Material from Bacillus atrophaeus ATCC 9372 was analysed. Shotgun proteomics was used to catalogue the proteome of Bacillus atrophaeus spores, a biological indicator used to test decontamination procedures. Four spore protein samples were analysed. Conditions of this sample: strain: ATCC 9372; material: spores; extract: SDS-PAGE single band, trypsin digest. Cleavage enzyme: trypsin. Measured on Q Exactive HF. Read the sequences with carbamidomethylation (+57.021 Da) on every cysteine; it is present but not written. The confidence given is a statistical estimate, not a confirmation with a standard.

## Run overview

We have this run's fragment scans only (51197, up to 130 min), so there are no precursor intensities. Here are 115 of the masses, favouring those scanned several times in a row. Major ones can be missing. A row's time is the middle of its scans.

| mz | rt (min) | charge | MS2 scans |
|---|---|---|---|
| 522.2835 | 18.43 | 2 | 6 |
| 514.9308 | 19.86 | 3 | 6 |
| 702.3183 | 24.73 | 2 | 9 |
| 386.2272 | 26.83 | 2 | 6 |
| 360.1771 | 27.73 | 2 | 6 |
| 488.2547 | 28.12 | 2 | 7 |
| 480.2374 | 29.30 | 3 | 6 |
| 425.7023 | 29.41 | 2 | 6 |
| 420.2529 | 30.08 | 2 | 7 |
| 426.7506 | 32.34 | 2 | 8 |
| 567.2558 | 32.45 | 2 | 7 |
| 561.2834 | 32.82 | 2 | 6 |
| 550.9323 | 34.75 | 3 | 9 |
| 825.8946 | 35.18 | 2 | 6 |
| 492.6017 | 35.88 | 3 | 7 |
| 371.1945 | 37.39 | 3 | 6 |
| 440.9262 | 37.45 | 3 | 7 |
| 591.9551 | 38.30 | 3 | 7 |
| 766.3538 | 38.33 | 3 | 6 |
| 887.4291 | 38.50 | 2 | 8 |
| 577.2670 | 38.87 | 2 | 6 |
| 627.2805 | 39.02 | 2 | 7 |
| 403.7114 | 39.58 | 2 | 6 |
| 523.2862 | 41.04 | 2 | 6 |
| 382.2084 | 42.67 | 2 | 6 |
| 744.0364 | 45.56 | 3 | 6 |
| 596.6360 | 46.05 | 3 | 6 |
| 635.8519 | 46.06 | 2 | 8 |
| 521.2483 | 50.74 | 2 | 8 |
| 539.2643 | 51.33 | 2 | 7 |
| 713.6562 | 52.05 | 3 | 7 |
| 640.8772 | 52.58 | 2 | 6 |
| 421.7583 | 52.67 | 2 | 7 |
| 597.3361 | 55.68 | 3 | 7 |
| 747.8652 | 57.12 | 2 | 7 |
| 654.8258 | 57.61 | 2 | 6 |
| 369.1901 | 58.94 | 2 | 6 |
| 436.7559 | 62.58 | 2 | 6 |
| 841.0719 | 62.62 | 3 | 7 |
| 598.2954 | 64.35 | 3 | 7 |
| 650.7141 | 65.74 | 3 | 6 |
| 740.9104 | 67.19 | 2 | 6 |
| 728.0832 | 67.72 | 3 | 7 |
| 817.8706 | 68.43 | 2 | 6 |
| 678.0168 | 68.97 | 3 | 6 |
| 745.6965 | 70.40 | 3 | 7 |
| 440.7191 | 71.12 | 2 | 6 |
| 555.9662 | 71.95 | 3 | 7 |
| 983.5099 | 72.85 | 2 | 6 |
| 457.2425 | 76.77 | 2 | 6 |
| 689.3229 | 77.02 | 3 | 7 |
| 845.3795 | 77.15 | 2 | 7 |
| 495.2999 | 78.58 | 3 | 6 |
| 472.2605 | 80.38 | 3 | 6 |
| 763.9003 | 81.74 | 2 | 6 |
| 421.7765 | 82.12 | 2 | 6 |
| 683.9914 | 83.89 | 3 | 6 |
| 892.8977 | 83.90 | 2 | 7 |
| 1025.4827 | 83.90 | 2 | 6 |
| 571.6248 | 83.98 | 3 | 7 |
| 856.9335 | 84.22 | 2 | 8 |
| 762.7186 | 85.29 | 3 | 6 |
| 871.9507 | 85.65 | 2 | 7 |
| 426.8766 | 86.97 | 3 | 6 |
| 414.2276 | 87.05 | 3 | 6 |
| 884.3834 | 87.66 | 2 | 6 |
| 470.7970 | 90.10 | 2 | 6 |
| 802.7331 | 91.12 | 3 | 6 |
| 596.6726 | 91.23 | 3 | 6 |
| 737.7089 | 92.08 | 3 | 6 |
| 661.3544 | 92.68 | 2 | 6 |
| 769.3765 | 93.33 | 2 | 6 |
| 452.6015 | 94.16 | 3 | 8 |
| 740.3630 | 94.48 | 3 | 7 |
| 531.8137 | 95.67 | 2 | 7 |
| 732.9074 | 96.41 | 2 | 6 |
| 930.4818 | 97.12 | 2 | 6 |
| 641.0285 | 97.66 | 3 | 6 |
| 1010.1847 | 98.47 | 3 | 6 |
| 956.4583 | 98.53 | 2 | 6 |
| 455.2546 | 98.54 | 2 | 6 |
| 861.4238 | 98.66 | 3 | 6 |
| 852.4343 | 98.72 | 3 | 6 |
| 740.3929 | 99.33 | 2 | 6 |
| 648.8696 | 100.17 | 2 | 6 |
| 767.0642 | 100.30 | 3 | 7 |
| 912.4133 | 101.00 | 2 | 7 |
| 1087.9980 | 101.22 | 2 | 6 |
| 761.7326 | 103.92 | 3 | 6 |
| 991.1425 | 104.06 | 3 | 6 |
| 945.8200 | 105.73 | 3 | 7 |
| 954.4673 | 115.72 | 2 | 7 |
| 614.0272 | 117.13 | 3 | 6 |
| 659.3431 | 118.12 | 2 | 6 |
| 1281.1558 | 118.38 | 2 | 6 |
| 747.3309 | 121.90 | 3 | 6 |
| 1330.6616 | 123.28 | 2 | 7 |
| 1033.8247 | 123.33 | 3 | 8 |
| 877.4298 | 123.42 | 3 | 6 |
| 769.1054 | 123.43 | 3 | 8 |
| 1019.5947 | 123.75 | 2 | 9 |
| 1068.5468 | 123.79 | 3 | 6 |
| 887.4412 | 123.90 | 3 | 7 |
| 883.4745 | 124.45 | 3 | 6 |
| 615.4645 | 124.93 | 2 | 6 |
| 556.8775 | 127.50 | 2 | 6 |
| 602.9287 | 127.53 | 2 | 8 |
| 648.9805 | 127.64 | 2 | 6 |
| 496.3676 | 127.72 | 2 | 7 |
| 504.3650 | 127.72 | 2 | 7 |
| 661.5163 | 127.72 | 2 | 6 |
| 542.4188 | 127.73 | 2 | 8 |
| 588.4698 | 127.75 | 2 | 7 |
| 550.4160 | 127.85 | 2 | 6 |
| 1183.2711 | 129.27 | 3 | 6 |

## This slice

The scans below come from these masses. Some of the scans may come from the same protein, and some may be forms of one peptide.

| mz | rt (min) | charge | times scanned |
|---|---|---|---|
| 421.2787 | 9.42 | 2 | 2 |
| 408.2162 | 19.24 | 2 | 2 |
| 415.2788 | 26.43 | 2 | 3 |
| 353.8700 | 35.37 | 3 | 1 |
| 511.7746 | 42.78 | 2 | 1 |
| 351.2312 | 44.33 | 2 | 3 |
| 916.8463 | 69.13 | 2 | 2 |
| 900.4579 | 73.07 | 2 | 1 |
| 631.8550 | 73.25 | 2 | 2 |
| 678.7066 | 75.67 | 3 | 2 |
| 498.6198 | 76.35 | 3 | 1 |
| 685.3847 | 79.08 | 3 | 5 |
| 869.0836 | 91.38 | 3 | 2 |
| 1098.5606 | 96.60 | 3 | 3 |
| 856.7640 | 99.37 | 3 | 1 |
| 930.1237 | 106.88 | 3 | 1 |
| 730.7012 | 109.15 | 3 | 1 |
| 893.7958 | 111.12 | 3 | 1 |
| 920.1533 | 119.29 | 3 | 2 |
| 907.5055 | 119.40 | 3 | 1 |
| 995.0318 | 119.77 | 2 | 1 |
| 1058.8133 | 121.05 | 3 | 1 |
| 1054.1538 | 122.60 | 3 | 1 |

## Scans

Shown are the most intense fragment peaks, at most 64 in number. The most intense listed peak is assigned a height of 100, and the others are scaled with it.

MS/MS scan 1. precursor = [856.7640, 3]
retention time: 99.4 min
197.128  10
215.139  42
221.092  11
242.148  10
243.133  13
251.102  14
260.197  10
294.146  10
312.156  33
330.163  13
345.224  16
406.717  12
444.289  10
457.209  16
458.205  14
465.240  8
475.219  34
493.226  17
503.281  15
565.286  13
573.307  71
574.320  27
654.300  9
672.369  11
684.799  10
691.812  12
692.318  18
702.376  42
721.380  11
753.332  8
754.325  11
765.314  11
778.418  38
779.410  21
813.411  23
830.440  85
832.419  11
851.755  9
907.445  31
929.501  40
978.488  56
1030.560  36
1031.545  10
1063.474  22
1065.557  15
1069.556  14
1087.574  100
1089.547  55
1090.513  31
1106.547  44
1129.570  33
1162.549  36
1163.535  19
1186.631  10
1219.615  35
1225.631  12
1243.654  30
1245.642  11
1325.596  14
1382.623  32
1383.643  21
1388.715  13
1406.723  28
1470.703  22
Call: GLQN(deam)SDHPNVVYGVGTVQEEVGLR, 40% / GLQNSDHPN(deam)VVYGVGTVQEEVGLR, 30% / GLQ(deam)NSDHPNVVYGVGTVQEEVGLR, 15% / none of these, 15%
Source protein: YsdC (BATR1942_12190, A0ABN3ZCD1)
What each peak is (best match): 345.224 [y3], 406.717 [y7-H2O^2], 444.289 [y4], 654.300 [b12-H2O^2], 691.812 [b13^2], 692.318 [b13^2 iso1], 702.376 [y6], 813.411 [y7-NH3], 830.440 [y7], 929.501 [y8], 1030.560 [y9], 1063.474 [b10], 1069.556 [y10-H2O], 1087.574 [y10], 1162.549 [b11], 1186.631 [y11], 1225.631 [y12-H2O], 1243.654 [y12], 1325.596 [b12], 1382.623 [b13], 1388.715 [y13-H2O], 1406.723 [y13]

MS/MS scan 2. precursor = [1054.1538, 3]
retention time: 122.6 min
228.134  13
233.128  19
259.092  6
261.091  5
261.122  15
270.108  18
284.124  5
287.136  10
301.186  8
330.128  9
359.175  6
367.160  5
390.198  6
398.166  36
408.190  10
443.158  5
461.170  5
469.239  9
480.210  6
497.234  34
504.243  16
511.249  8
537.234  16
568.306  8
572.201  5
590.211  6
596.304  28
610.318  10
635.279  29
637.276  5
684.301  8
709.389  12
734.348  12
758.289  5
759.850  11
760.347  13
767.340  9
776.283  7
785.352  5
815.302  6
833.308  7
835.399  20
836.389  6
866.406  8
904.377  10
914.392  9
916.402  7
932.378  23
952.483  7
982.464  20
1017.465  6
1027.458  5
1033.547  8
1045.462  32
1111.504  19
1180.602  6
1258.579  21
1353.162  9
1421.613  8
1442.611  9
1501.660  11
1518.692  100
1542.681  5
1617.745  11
Call: EEAMEWGVLPGDQVVPYFEFTVMNNEK picked at isotope +2, 90% / EEAMEWGVLPGDQ(deam)VVPYFEFTVMNNEK picked at isotope +1, 10%
Source protein: YsdC (BATR1942_12190, A0ABN3ZCD1)
What each peak is (best match): 228.134 [internal QV], 233.128 [internal PY-CO], 259.092 [b2], 261.091 [internal ME], 261.122 [internal PY], 270.108 [internal PGD], 330.128 [b3], 390.198 [y3], 398.166 [internal PGDQ], 408.190 [internal PYF], 443.158 [b4-H2O], 461.170 [b4], 497.234 [internal PGDQV], 504.243 [y4], 537.234 [internal PYFE], 572.201 [b5-H2O], 590.211 [b5], 596.304 [internal PGDQVV], 635.279 [y5], 684.301 [internal PYFEF], 734.348 [y6], 758.289 [b6-H2O], 759.850 [y12^2], 760.347 [y12^2 iso1], 776.283 [b6], 785.352 [internal PYFEFT], 815.302 [b7-H2O], 833.308 [b7], 835.399 [y7], 932.378 [b8], 982.464 [y8], 1017.465 [a9], 1027.458 [b9-H2O], 1045.462 [b9], 1111.504 [y9], 1258.579 [y10], 1421.613 [y11], 1442.611 [b13], 1501.660 [y12-NH3], 1518.692 [y12], 1617.745 [y13]

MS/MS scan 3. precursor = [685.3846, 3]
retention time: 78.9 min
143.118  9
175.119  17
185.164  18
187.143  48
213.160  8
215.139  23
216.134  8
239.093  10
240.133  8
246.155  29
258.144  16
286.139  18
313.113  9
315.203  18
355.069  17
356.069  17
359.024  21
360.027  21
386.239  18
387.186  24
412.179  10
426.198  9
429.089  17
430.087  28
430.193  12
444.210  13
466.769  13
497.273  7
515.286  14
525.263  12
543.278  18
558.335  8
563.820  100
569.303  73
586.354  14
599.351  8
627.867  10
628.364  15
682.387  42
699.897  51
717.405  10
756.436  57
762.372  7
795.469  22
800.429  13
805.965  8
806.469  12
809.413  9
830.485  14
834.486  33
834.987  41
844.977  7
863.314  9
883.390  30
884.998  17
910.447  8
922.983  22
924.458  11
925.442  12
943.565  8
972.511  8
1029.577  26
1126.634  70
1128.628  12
Call: GDITGVIGSKPPHILPPEAR, 99%
Source protein: YsdC (BATR1942_12190, A0ABN3ZCD1)
What each peak is: 175.119 [y1], 185.164 [internal VI-CO], 187.143 [internal IT-CO], 213.160 [internal VI], 215.139 [internal IT], 216.134 [internal SK], 246.155 [y2], 258.144 [a3], 286.139 [b3], 386.239 [internal IGSK], 387.186 [b4], 426.198 [b5-H2O], 444.210 [b5], 466.769 [y8^2], 525.263 [b6-H2O], 543.278 [b6], 558.335 [internal PPHIL], 563.820 [y10^2], 569.303 [y5], 627.867 [y11^2], 628.364 [y11^2 iso1], 682.387 [y6], 699.897 [y13^2], 756.436 [y14^2], 795.469 [y7], 805.965 [y15^2], 806.469 [y15^2 iso1], 834.486 [y16^2], 834.987 [y16^2 iso1], 884.998 [y17^2], 1029.577 [y9], 1126.634 [y10]

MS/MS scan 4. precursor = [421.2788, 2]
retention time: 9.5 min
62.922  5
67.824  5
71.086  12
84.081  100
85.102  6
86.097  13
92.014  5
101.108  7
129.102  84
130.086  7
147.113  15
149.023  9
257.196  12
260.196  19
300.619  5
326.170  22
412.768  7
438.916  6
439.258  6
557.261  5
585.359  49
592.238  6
Call: KKPVEIK, 99%
Source protein: YsdC (BATR1942_12190, A0ABN3ZCD1)
What each peak is: 84.081 [immonium K-NH3], 86.097 [immonium L/I], 101.108 [a1], 129.102 [y1-H2O], 130.086 [y1-NH3], 147.113 [y1], 257.196 [b2], 260.196 [y2], 326.170 [internal PVE], 412.768 [prec-NH3^2], 439.258 [internal PVEI], 585.359 [y5]

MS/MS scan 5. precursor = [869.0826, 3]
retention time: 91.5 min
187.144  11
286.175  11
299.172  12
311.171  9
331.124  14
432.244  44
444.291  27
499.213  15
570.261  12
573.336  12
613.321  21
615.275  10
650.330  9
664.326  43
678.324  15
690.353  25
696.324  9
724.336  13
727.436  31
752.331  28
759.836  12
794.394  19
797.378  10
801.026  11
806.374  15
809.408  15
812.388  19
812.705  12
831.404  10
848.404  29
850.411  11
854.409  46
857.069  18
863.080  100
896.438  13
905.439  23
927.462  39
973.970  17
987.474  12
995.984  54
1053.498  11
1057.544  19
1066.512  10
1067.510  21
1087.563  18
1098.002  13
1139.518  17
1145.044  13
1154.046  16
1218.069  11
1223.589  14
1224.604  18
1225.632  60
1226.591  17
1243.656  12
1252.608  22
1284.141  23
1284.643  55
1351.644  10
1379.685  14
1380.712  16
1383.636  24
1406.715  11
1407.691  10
Call: no peptide assigned

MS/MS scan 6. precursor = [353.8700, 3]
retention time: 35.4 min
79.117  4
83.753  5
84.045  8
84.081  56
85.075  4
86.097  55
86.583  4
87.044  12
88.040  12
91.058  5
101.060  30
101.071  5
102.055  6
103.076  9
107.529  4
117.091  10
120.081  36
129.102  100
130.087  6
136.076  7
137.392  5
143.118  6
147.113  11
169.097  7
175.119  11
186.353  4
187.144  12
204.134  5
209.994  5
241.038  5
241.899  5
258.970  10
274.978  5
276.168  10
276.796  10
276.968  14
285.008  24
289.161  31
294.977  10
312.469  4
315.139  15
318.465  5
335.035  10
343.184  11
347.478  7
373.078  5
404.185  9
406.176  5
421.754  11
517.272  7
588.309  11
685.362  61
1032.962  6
Call: VFKPAIDNR, 99%
Source protein: Thymidine kinase (tdk, A0ABM5M272)
What each peak is: 84.081 [immonium K-NH3], 86.097 [immonium L/I], 88.040 [immonium D], 120.081 [immonium F], 175.119 [y1], 289.161 [y2], 343.184 [y6^2], 404.185 [y3], 517.272 [y4], 588.309 [y5], 685.362 [y6]

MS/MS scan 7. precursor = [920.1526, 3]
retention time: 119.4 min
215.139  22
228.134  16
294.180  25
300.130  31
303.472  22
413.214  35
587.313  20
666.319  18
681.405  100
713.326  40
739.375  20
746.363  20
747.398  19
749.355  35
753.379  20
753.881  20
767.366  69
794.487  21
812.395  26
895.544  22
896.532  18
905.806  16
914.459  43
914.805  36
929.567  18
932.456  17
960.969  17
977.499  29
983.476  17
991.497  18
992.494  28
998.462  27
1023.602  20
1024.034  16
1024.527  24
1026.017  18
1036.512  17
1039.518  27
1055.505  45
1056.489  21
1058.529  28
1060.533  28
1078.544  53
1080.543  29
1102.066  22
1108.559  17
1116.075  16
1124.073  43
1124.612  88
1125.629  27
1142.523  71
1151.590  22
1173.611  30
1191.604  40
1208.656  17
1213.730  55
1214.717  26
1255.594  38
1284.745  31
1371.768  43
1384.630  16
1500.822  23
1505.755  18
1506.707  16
Call: NANLVSIINNETLTVTQTIPLAGAPR plus a calcium ion in place of two protons (+37.947 Da), site not determined, 40% / none of these, 60%
Source protein: YncE family protein (BATR1942_16675, A0ABM5M2H5), if the peptide is right
What each peak is: 300.130 [b3], 413.214 [b4], 681.405 [y7], 794.487 [y8], 895.544 [y9], 914.459 [prec-NH3^3], 1023.602 [y10], 1024.034 [y19^2], 1024.527 [y19^2 iso1], 1124.073 [y21^2], 1173.611 [y22^2]

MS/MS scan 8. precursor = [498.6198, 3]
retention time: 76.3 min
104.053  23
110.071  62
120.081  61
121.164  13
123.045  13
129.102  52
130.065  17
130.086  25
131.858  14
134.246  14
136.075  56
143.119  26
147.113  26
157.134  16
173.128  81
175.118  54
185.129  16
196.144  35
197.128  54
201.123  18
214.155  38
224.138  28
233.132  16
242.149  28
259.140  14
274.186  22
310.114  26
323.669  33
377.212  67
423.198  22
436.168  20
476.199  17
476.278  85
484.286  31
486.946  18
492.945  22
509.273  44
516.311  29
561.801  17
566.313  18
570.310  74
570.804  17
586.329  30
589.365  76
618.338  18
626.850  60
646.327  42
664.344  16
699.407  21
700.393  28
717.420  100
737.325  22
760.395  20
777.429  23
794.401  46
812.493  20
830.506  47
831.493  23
Call: QLLGDHLQIVTTR, 99%
Source protein: Transcriptional regulator (BATR1942_10355, A0ABM5LZ63)
What each peak is: 110.071 [immonium H], 173.128 [internal VT-CO], 175.118 [y1], 201.123 [internal VT], 214.155 [a2], 224.138 [b2-H2O], 242.149 [b2], 259.140 [y2-NH3], 310.114 [internal GDH], 323.669 [b6-H2O^2], 377.212 [y3], 423.198 [internal LGDH], 476.278 [y4], 484.286 [y8^2], 492.945 [prec-NH3^3], 509.273 [b5-H2O], 561.801 [y10-NH3^2], 570.310 [y10^2], 589.365 [y5], 618.338 [y11-NH3^2], 626.850 [y11^2], 646.327 [b6-H2O], 664.344 [b6], 699.407 [y6-H2O], 700.393 [y6-NH3], 717.420 [y6], 760.395 [b7-NH3], 777.429 [b7], 812.493 [y7-H2O], 830.506 [y7]

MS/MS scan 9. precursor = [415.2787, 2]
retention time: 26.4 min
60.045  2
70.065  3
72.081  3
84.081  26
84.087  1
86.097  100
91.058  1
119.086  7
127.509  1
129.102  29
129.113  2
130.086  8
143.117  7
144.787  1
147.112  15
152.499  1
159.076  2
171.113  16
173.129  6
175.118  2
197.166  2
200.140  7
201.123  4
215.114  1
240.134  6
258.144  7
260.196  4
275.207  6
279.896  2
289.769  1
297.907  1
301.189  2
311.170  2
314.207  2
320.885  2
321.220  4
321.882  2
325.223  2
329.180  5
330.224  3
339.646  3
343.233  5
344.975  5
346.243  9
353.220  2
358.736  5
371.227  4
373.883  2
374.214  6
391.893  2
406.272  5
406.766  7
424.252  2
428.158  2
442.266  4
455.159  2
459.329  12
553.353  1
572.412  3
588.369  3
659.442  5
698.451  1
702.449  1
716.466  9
Call: LGSLIAKK, 99%
Source protein: YsdC (BATR1942_12190, A0ABN3ZCD1)
What each peak is: 60.045 [immonium S], 84.081 [immonium K-NH3], 86.097 [immonium L/I], 129.102 [y1-H2O], 130.086 [y1-NH3], 143.117 [a2], 147.112 [y1], 171.113 [b2], 173.129 [internal SL-CO], 200.140 [internal AK], 201.123 [internal SL], 240.134 [b3-H2O], 258.144 [b3], 275.207 [y2], 314.207 [internal SLI], 321.220 [y6-H2O^2], 330.224 [y6^2], 343.233 [a4], 346.243 [y3], 353.220 [b4-H2O], 358.736 [y7^2], 371.227 [b4], 406.272 [prec-H2O^2], 406.766 [prec-NH3^2], 459.329 [y4], 572.412 [y5], 659.442 [y6], 698.451 [y7-H2O], 716.466 [y7]

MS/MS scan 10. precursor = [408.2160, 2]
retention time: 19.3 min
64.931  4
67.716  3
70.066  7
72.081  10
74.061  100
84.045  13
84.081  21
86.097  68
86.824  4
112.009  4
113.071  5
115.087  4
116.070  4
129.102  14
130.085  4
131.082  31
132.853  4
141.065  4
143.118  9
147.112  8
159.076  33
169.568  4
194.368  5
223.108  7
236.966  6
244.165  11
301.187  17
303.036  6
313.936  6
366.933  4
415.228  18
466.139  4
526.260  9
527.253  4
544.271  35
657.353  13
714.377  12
Call: TGLENGPK, 99%
Source protein: YsdC (BATR1942_12190, A0ABN3ZCD1)
What each peak is: 70.066 [immonium P], 74.061 [a1], 84.045 [immonium E-H2O], 84.081 [immonium K-NH3], 86.097 [immonium L/I], 129.102 [y1-H2O], 130.085 [y1-NH3], 131.082 [a2], 141.065 [b2-H2O], 147.112 [y1], 159.076 [b2], 244.165 [y2], 301.187 [y3], 415.228 [y4], 526.260 [y5-H2O], 544.271 [y5], 657.353 [y6], 714.377 [y7]

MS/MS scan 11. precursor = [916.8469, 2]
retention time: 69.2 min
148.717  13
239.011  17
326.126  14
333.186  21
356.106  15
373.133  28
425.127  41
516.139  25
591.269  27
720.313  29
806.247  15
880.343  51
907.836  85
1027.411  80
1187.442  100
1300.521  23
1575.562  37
Call: unknown

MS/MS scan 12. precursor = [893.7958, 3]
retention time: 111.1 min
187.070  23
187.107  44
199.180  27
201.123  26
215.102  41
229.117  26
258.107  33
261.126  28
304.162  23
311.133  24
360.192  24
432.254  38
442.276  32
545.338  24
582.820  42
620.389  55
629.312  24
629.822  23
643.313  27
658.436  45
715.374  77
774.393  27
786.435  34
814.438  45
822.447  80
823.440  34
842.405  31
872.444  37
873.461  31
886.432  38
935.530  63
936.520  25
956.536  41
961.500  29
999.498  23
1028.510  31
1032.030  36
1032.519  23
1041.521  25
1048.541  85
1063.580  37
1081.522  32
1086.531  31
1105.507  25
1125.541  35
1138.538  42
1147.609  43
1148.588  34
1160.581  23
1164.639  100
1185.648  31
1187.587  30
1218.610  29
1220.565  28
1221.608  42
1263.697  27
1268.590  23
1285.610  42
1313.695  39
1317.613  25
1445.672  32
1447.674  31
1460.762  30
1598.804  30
Call: IM(ox)VAGHLDEVGFMVTQISDKGFLR, 90%
Source protein: YsdC (BATR1942_12190, A0ABN3ZCD1)
What each peak is: 261.126 [b2], 304.162 [internal VGF], 360.192 [b3], 582.820 [y10^2], 620.389 [y5], 643.313 [b12^2], 822.447 [y7], 935.530 [y8], 1063.580 [y9], 1081.522 [b10], 1138.538 [b11], 1147.609 [y10-NH3], 1160.581 [y21^2], 1164.639 [y10], 1187.587 [b22-H2O^2], 1263.697 [y11], 1285.610 [b12], 1598.804 [y14]

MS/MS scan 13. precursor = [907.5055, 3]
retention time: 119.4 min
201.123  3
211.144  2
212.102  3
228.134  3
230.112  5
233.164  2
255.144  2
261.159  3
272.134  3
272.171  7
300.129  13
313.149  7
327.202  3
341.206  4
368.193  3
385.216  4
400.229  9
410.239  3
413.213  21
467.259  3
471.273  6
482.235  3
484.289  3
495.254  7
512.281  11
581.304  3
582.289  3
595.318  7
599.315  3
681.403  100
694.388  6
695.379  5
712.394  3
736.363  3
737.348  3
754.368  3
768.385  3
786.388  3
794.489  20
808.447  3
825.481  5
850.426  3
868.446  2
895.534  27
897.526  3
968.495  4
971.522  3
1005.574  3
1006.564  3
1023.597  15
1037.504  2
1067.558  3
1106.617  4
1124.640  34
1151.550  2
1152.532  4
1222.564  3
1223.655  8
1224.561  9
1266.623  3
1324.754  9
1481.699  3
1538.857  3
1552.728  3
Call: NANLVSIINNETLTVTQTIPLAGAPR, 99%
Source protein: YncE family protein (BATR1942_16675, A0ABM5M2H5)
What each peak is: 201.123 [internal SI], 211.144 [internal IP], 212.102 [internal TQ-H2O], 228.134 [internal NL], 230.112 [internal TQ], 255.144 [y2-NH3], 272.134 [a3], 272.171 [y2], 300.129 [b3], 327.202 [internal NLV], 341.206 [y7^2], 385.216 [a4], 400.229 [y4], 410.239 [internal PLAGA], 413.213 [b4], 484.289 [a5], 495.254 [b5-NH3], 512.281 [b5], 581.304 [b6-H2O], 582.289 [b6-NH3], 599.315 [b6], 681.403 [y7], 694.388 [b7-H2O], 712.394 [b7], 794.489 [y8], 808.447 [b8-NH3], 825.481 [b8], 895.534 [y9], 1005.574 [y10-H2O], 1006.564 [y10-NH3], 1023.597 [y10], 1124.640 [y11], 1266.623 [b12-NH3], 1324.754 [y13]

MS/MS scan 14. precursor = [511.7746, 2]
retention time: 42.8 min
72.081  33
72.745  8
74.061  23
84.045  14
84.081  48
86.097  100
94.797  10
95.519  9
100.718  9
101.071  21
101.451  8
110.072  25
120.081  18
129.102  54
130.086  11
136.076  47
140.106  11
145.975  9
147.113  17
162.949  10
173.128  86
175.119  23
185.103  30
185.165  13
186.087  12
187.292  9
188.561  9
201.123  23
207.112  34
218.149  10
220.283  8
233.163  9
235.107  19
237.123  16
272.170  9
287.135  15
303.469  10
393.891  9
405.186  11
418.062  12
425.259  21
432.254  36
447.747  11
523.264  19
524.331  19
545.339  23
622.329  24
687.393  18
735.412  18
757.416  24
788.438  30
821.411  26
Call: AYTYVLHR, 99%
Source protein: YncE family protein (BATR1942_16675, A0ABM5M2H5)
What each peak is: 72.081 [immonium V], 74.061 [immonium T], 86.097 [immonium L/I], 110.072 [immonium H], 136.076 [immonium Y], 175.119 [y1], 207.112 [a2], 235.107 [b2], 425.259 [y3], 524.331 [y4], 687.393 [y5], 788.438 [y6]
Probably mixed in: TGQLVQYGR (2+, m/z 511.28): 287.135 [b3], 523.264 [y4], 622.329 [y5], 735.412 [y6]

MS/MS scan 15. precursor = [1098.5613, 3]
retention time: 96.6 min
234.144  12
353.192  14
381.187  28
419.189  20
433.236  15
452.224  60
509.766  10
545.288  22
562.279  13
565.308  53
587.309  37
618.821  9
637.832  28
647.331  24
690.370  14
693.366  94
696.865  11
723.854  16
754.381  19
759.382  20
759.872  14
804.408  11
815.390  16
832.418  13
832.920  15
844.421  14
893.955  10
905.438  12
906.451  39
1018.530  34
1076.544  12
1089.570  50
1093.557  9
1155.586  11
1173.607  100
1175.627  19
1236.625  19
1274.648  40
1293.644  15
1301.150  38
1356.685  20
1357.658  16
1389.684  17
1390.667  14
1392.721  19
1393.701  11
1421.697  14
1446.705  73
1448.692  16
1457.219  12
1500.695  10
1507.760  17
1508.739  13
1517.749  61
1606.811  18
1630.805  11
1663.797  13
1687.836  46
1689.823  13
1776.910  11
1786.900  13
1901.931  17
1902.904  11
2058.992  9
Call: TAAHAIQPDIAFGVDVGIAGDTPGISEKEAQSK, 99%
Source protein: YsdC (BATR1942_12190, A0ABN3ZCD1)
What each peak is: 234.144 [y2], 353.192 [a4], 381.187 [b4], 419.189 [internal FGVD], 433.236 [y4], 452.224 [b5], 509.766 [b10^2], 545.288 [b11^2], 562.279 [y5], 565.308 [b6], 587.309 [y11^2], 618.821 [b12^2], 637.832 [y12^2], 647.331 [b13^2], 690.370 [y6], 693.366 [b7], 696.865 [b14^2], 723.854 [y14^2], 754.381 [b15^2], 759.382 [y15^2], 832.418 [b17^2], 832.920 [b17^2 iso1], 844.421 [y17^2], 893.955 [y18^2], 905.438 [b9], 906.451 [y8], 1018.530 [b10], 1076.544 [y10], 1089.570 [b11], 1155.586 [y11-H2O], 1173.607 [y11], 1236.625 [b12], 1274.648 [y12], 1293.644 [b13], 1301.150 [y26^2], 1356.685 [y27-NH3^2], 1389.684 [y13], 1392.721 [b14], 1446.705 [y14], 1457.219 [y29^2], 1500.695 [y15-NH3], 1507.760 [b15], 1517.749 [y15], 1606.811 [b16], 1630.805 [y16], 1687.836 [y17], 1776.910 [b18], 1786.900 [y18], 1901.931 [y19]

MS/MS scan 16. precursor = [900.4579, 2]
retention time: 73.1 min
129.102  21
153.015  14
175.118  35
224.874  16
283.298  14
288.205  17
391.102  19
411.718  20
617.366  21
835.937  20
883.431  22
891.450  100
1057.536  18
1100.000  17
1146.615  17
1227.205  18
Call: unassigned

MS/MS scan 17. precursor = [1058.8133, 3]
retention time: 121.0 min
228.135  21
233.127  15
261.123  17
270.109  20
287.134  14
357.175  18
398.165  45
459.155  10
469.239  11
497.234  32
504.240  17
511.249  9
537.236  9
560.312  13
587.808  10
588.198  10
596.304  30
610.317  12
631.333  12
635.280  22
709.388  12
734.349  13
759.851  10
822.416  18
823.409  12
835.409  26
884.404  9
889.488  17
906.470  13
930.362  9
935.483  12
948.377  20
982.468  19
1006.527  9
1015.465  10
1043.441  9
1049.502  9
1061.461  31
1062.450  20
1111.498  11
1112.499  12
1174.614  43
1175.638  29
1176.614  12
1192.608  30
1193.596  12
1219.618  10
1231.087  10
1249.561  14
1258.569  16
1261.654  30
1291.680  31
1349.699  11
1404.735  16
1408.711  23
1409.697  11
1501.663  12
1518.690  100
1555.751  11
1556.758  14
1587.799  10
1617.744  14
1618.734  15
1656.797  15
Call: EEAM(ox)EWGVLPGDQVVPYFEFTVMNNEK, 90%
Source protein: YsdC (BATR1942_12190, A0ABN3ZCD1)
What each peak is: 270.109 [internal PGD], 398.165 [internal PGDQ], 459.155 [b4-H2O], 497.234 [internal PGDQV], 504.240 [y4], 537.236 [internal PYFE], 588.198 [b5-H2O], 596.304 [internal PGDQVV], 635.280 [y5], 734.349 [y6], 759.851 [y12^2], 930.362 [b8-H2O], 948.377 [b8], 982.468 [y8], 1043.441 [b9-H2O], 1061.461 [b9], 1111.498 [y9], 1112.499 [y9 iso1], 1258.569 [y10], 1501.663 [y12-NH3], 1518.690 [y12], 1617.744 [y13], 1618.734 [y13 iso1]
Probably mixed in: NLEDLQNTDSISWTFFSPAAIFDAEGKR (3+, m/z 1058.18): 228.135 [b2], 357.175 [b3], 560.312 [y5], 1006.527 [y9], 1174.614 [y11], 1261.654 [y12], 1408.711 [y13]

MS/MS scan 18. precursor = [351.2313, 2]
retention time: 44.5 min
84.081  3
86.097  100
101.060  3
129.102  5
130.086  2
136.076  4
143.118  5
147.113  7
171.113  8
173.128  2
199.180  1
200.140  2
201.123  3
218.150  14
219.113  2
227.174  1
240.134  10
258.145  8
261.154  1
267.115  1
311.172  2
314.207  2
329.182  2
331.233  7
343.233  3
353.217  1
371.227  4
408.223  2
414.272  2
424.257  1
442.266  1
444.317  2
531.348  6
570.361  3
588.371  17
Relative to scan 9, the neutral mass is about 128.09 Da lighter. Recurring here: that scan's b2, b3, b4 and y1. Moved by the same mass: that scan's y3 to 218.150 (y2 here), y4 to 331.233 (y3 here), y5 to 444.317 (y4 here), y6 to 531.348 (y5 here), y7 to 588.371 (y6 here).
Call: LGSLIAK, 99%
Source protein: YsdC (BATR1942_12190, A0ABN3ZCD1)
What each peak is: 84.081 [immonium K-NH3], 86.097 [immonium L/I], 129.102 [y1-H2O], 130.086 [y1-NH3], 143.118 [a2], 147.113 [y1], 171.113 [b2], 199.180 [internal LI-CO], 200.140 [y2-H2O], 201.123 [y2-NH3], 218.150 [y2], 227.174 [internal LI], 240.134 [b3-H2O], 258.145 [b3], 314.207 [y3-NH3], 331.233 [y3], 343.233 [a4], 353.217 [b4-H2O], 371.227 [b4], 444.317 [y4], 531.348 [y5], 570.361 [y6-H2O], 588.371 [y6]

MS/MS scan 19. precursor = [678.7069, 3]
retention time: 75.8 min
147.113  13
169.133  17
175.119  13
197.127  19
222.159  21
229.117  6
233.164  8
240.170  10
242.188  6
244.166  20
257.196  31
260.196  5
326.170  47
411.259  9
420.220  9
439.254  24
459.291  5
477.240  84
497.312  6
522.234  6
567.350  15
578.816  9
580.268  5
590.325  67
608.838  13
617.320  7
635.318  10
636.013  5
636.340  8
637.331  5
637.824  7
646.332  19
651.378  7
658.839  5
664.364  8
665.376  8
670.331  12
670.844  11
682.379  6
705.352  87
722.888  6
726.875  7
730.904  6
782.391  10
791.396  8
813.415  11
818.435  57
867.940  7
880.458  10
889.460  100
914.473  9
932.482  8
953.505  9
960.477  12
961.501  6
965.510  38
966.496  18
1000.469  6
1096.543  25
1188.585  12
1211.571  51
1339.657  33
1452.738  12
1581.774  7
Relative to scan 4, this peptide measures about 1192.56 Da heavier. Recurring here: scan 4's b2. Shifted by that mass: scan 4's y1 to 1339.657 (y12 here), y2 to 1452.738 (y13 here).
Call: KKPVEIKDMFIDIGASSR, 99%
Source protein: YsdC (BATR1942_12190, A0ABN3ZCD1)
What each peak is: 169.133 [internal PV-CO], 175.119 [y1], 197.127 [internal PV], 229.117 [internal VE], 240.170 [b2-NH3], 242.188 [internal IK], 257.196 [b2], 326.170 [internal PVE], 420.220 [y4], 439.254 [internal PVEI], 477.240 [y5], 522.234 [internal KDMF], 567.350 [internal PVEIK], 590.325 [y6], 608.838 [b10^2], 665.376 [b11^2], 670.331 [y12^2], 682.379 [internal PVEIKD], 705.352 [y7], 722.888 [b12^2], 726.875 [y13^2], 782.391 [y14-H2O^2], 791.396 [y14^2], 818.435 [y8], 880.458 [y16-H2O^2], 889.460 [y16^2], 953.505 [y17^2], 965.510 [y9], 1096.543 [y10], 1211.571 [y11], 1339.657 [y12], 1452.738 [y13], 1581.774 [y14]

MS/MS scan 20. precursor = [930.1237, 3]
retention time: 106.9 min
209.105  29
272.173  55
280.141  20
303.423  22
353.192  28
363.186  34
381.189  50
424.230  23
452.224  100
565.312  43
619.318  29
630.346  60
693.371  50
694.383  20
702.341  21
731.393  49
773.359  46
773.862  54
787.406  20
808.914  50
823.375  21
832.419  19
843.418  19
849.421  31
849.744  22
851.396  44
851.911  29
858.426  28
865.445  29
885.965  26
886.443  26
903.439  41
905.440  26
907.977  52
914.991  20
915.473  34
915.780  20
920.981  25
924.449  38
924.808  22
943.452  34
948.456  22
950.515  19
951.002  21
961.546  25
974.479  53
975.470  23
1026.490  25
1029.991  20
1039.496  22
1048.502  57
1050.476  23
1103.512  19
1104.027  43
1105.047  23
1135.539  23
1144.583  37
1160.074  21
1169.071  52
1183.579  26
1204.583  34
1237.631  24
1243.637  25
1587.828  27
Call: TAAHAIQPDIAFGVDVGIAGDTPGISEK with a potassium ion in place of a proton (+37.956 Da); the site is not settled, 40% / none of these, 60%
Source protein: YsdC (BATR1942_12190, A0ABN3ZCD1), if the peptide is right
What each peak is: 209.105 [internal AH], 280.141 [internal AAH], 353.192 [a4], 363.186 [y3], 381.189 [b4], 424.230 [a5], 452.224 [b5], 565.312 [b6], 630.346 [y6], 693.371 [b7], 731.393 [y7], 773.359 [b15^2], 773.862 [b15^2 iso1], 851.396 [b17^2], 903.439 [y9], 905.440 [b9], 924.449 [prec-NH3^3], 943.452 [b19^2], 974.479 [y10], 1039.496 [y21-H2O^2], 1048.502 [y21^2], 1103.512 [y22-H2O^2], 1104.027 [y22-NH3^2], 1144.583 [y12], 1160.074 [y23-H2O^2], 1169.071 [y23^2], 1204.583 [y24^2], 1243.637 [y13]

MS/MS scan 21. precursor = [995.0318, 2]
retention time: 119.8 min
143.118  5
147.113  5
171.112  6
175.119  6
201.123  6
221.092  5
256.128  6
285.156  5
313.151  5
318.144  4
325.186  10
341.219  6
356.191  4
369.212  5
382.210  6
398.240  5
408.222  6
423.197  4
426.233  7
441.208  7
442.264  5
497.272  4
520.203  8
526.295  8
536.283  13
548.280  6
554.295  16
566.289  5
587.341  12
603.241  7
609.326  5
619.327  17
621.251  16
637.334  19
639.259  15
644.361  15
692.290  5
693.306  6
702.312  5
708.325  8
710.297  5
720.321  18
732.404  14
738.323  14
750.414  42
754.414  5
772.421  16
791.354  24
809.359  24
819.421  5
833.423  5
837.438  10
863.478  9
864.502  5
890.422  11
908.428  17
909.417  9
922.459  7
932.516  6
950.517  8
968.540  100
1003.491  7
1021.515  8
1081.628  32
Call: TSDYTAVAVIPVGAGPSAISI, 90%
Source protein: YncE family protein (BATR1942_16675, A0ABM5M2H5)
What each peak is: 143.118 [internal AV-CO], 171.112 [internal AV], 201.123 [y2-H2O], 256.128 [internal PSA], 285.156 [internal VGAG], 313.151 [internal AGPS], 325.186 [internal PVGA], 341.219 [internal AVAV], 369.212 [internal PSAI], 382.210 [internal PVGAG], 587.341 [y6], 621.251 [b6-H2O], 639.259 [b6], 644.361 [y7], 720.321 [b7-H2O], 738.323 [b7], 754.414 [y9-H2O], 772.421 [y9], 791.354 [b8-H2O], 809.359 [b8], 890.422 [b9-H2O], 908.428 [b9], 950.517 [y11-H2O], 968.540 [y11], 1003.491 [b10-H2O], 1021.515 [b10], 1081.628 [y12]

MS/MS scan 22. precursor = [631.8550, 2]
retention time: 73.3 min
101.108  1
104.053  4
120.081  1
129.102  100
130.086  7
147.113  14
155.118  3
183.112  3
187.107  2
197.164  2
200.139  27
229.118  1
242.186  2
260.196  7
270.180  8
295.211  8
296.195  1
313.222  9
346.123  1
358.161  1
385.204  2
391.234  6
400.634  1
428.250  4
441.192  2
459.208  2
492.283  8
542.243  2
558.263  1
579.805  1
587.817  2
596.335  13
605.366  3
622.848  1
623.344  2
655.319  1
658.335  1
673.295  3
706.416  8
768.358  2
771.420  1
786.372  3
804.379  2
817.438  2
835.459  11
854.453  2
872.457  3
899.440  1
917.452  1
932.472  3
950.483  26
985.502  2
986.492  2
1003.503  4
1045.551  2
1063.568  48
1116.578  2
Call: AKLDETLTMLK, 99%
Source protein: YsdC (BATR1942_12190, A0ABN3ZCD1)
What each peak is: 101.108 [immonium K], 104.053 [immonium M], 129.102 [y1-H2O], 130.086 [y1-NH3], 147.113 [y1], 183.112 [b2-NH3], 200.139 [b2], 229.118 [internal LD], 242.186 [y2-H2O], 260.196 [y2], 295.211 [b3-H2O], 296.195 [b3-NH3], 313.222 [b3], 346.123 [internal DET], 358.161 [internal LDE], 391.234 [y3], 428.250 [b4], 459.208 [internal LDET], 492.283 [y4], 587.817 [y10-NH3^2], 596.335 [y10^2], 605.366 [y5], 622.848 [prec-H2O^2], 623.344 [prec-NH3^2], 658.335 [b6], 706.416 [y6], 771.420 [b7], 817.438 [y7-H2O], 835.459 [y7], 854.453 [b8-H2O], 932.472 [y8-H2O], 950.483 [y8], 985.502 [b9-H2O], 986.492 [b9-NH3], 1003.503 [b9], 1045.551 [y9-H2O], 1063.568 [y9]

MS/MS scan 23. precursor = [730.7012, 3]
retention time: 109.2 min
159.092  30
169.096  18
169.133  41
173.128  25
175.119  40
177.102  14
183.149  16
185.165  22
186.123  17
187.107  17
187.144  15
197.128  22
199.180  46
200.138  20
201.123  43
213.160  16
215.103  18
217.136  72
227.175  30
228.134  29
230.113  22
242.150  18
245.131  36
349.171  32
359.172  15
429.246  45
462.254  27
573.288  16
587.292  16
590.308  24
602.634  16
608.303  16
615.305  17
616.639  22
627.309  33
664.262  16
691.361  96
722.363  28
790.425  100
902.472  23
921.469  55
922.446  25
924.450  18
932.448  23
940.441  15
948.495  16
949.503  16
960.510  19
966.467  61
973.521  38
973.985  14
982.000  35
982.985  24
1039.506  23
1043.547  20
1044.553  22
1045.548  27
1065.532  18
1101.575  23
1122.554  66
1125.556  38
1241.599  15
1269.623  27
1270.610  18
Call: IMVAGHLDEVGFMVTQISDK, 99%
Source protein: YsdC (BATR1942_12190, A0ABN3ZCD1)
What each peak is: 217.136 [a2], 228.134 [internal VAG], 245.131 [b2], 349.171 [y3], 359.172 [internal MVAG], 462.254 [y4], 573.288 [y5-NH3], 590.308 [y5], 691.361 [y6], 790.425 [y7], 921.469 [y8], 966.467 [b9], 1065.532 [b10], 1122.554 [b11], 1125.556 [y10], 1269.623 [b12]

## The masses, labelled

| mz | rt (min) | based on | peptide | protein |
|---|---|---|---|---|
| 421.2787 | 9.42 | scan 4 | KKPVEIK | YsdC (A0ABN3ZCD1) |
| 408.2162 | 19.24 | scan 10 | TGLENGPK | YsdC (A0ABN3ZCD1) |
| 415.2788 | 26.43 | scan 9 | LGSLIAKK | YsdC (A0ABN3ZCD1) |
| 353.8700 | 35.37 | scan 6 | VFKPAIDNR | tdk |
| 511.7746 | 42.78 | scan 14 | AYTYVLHR | YncE family protein (A0ABM5M2H5) |
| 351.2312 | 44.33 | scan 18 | LGSLIAK | YsdC (A0ABN3ZCD1) |
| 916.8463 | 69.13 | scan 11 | unassigned | - |
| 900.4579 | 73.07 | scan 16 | unassigned | - |
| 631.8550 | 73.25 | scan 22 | AKLDETLTMLK | YsdC (A0ABN3ZCD1) |
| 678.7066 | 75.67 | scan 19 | KKPVEIKDMFIDIGASSR | YsdC (A0ABN3ZCD1) |
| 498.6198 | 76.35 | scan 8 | QLLGDHLQIVTTR | Transcriptional regulator (A0ABM5LZ63) |
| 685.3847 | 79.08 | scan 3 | GDITGVIGSKPPHILPPEAR | YsdC (A0ABN3ZCD1) |
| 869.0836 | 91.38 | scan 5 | unassigned | - |
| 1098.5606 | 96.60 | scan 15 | TAAHAIQPDIAFGVDVGIAGDTPGISEKEAQSK | YsdC (A0ABN3ZCD1) |
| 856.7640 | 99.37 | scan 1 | GLQN(deam)SDHPNVVYGVGTVQEEVGLR (site uncertain) | YsdC (A0ABN3ZCD1) |
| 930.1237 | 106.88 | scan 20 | TAAHAIQPDIAFGVDVGIAGDTPGISEK with a potassium ion in place of a proton (+37.956 Da); the site is not settled (only a guess) | YsdC (A0ABN3ZCD1), if the peptide is right |
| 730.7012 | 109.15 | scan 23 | IMVAGHLDEVGFMVTQISDK | YsdC (A0ABN3ZCD1) |
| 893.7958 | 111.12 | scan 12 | IM(ox)VAGHLDEVGFMVTQISDKGFLR | YsdC (A0ABN3ZCD1) |
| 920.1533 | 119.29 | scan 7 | NANLVSIINNETLTVTQTIPLAGAPR, carrying a calcium ion in place of two protons (+37.947 Da) at an undetermined site (only a guess) | YncE family protein (A0ABM5M2H5), if the peptide is right |
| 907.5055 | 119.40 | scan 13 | NANLVSIINNETLTVTQTIPLAGAPR | YncE family protein (A0ABM5M2H5) |
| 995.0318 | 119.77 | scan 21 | TSDYTAVAVIPVGAGPSAISI | YncE family protein (A0ABM5M2H5) |
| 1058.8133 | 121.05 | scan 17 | EEAM(ox)EWGVLPGDQVVPYFEFTVMNNEK | YsdC (A0ABN3ZCD1) |
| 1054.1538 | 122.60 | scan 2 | EEAMEWGVLPGDQVVPYFEFTVMNNEK picked at isotope +2 | YsdC (A0ABN3ZCD1) |

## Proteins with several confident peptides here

- Scans 1, 2, 3, 4, 9, 10, 12, 15, 17, 18, 19, 22 and 23: 12 peptides of YsdC (BATR1942_12190, A0ABN3ZCD1). These scans cover residues 2-12, 47-86, 110-174, 196-219 and 223-255 of its 361 residues. Scan 20 may belong here too.
- Scans 13, 14 and 21: 3 peptides of YncE family protein (BATR1942_16675, A0ABM5M2H5). These scans cover residues 206-239 and 438-458 of its 458 residues. Scan 7 may belong here too.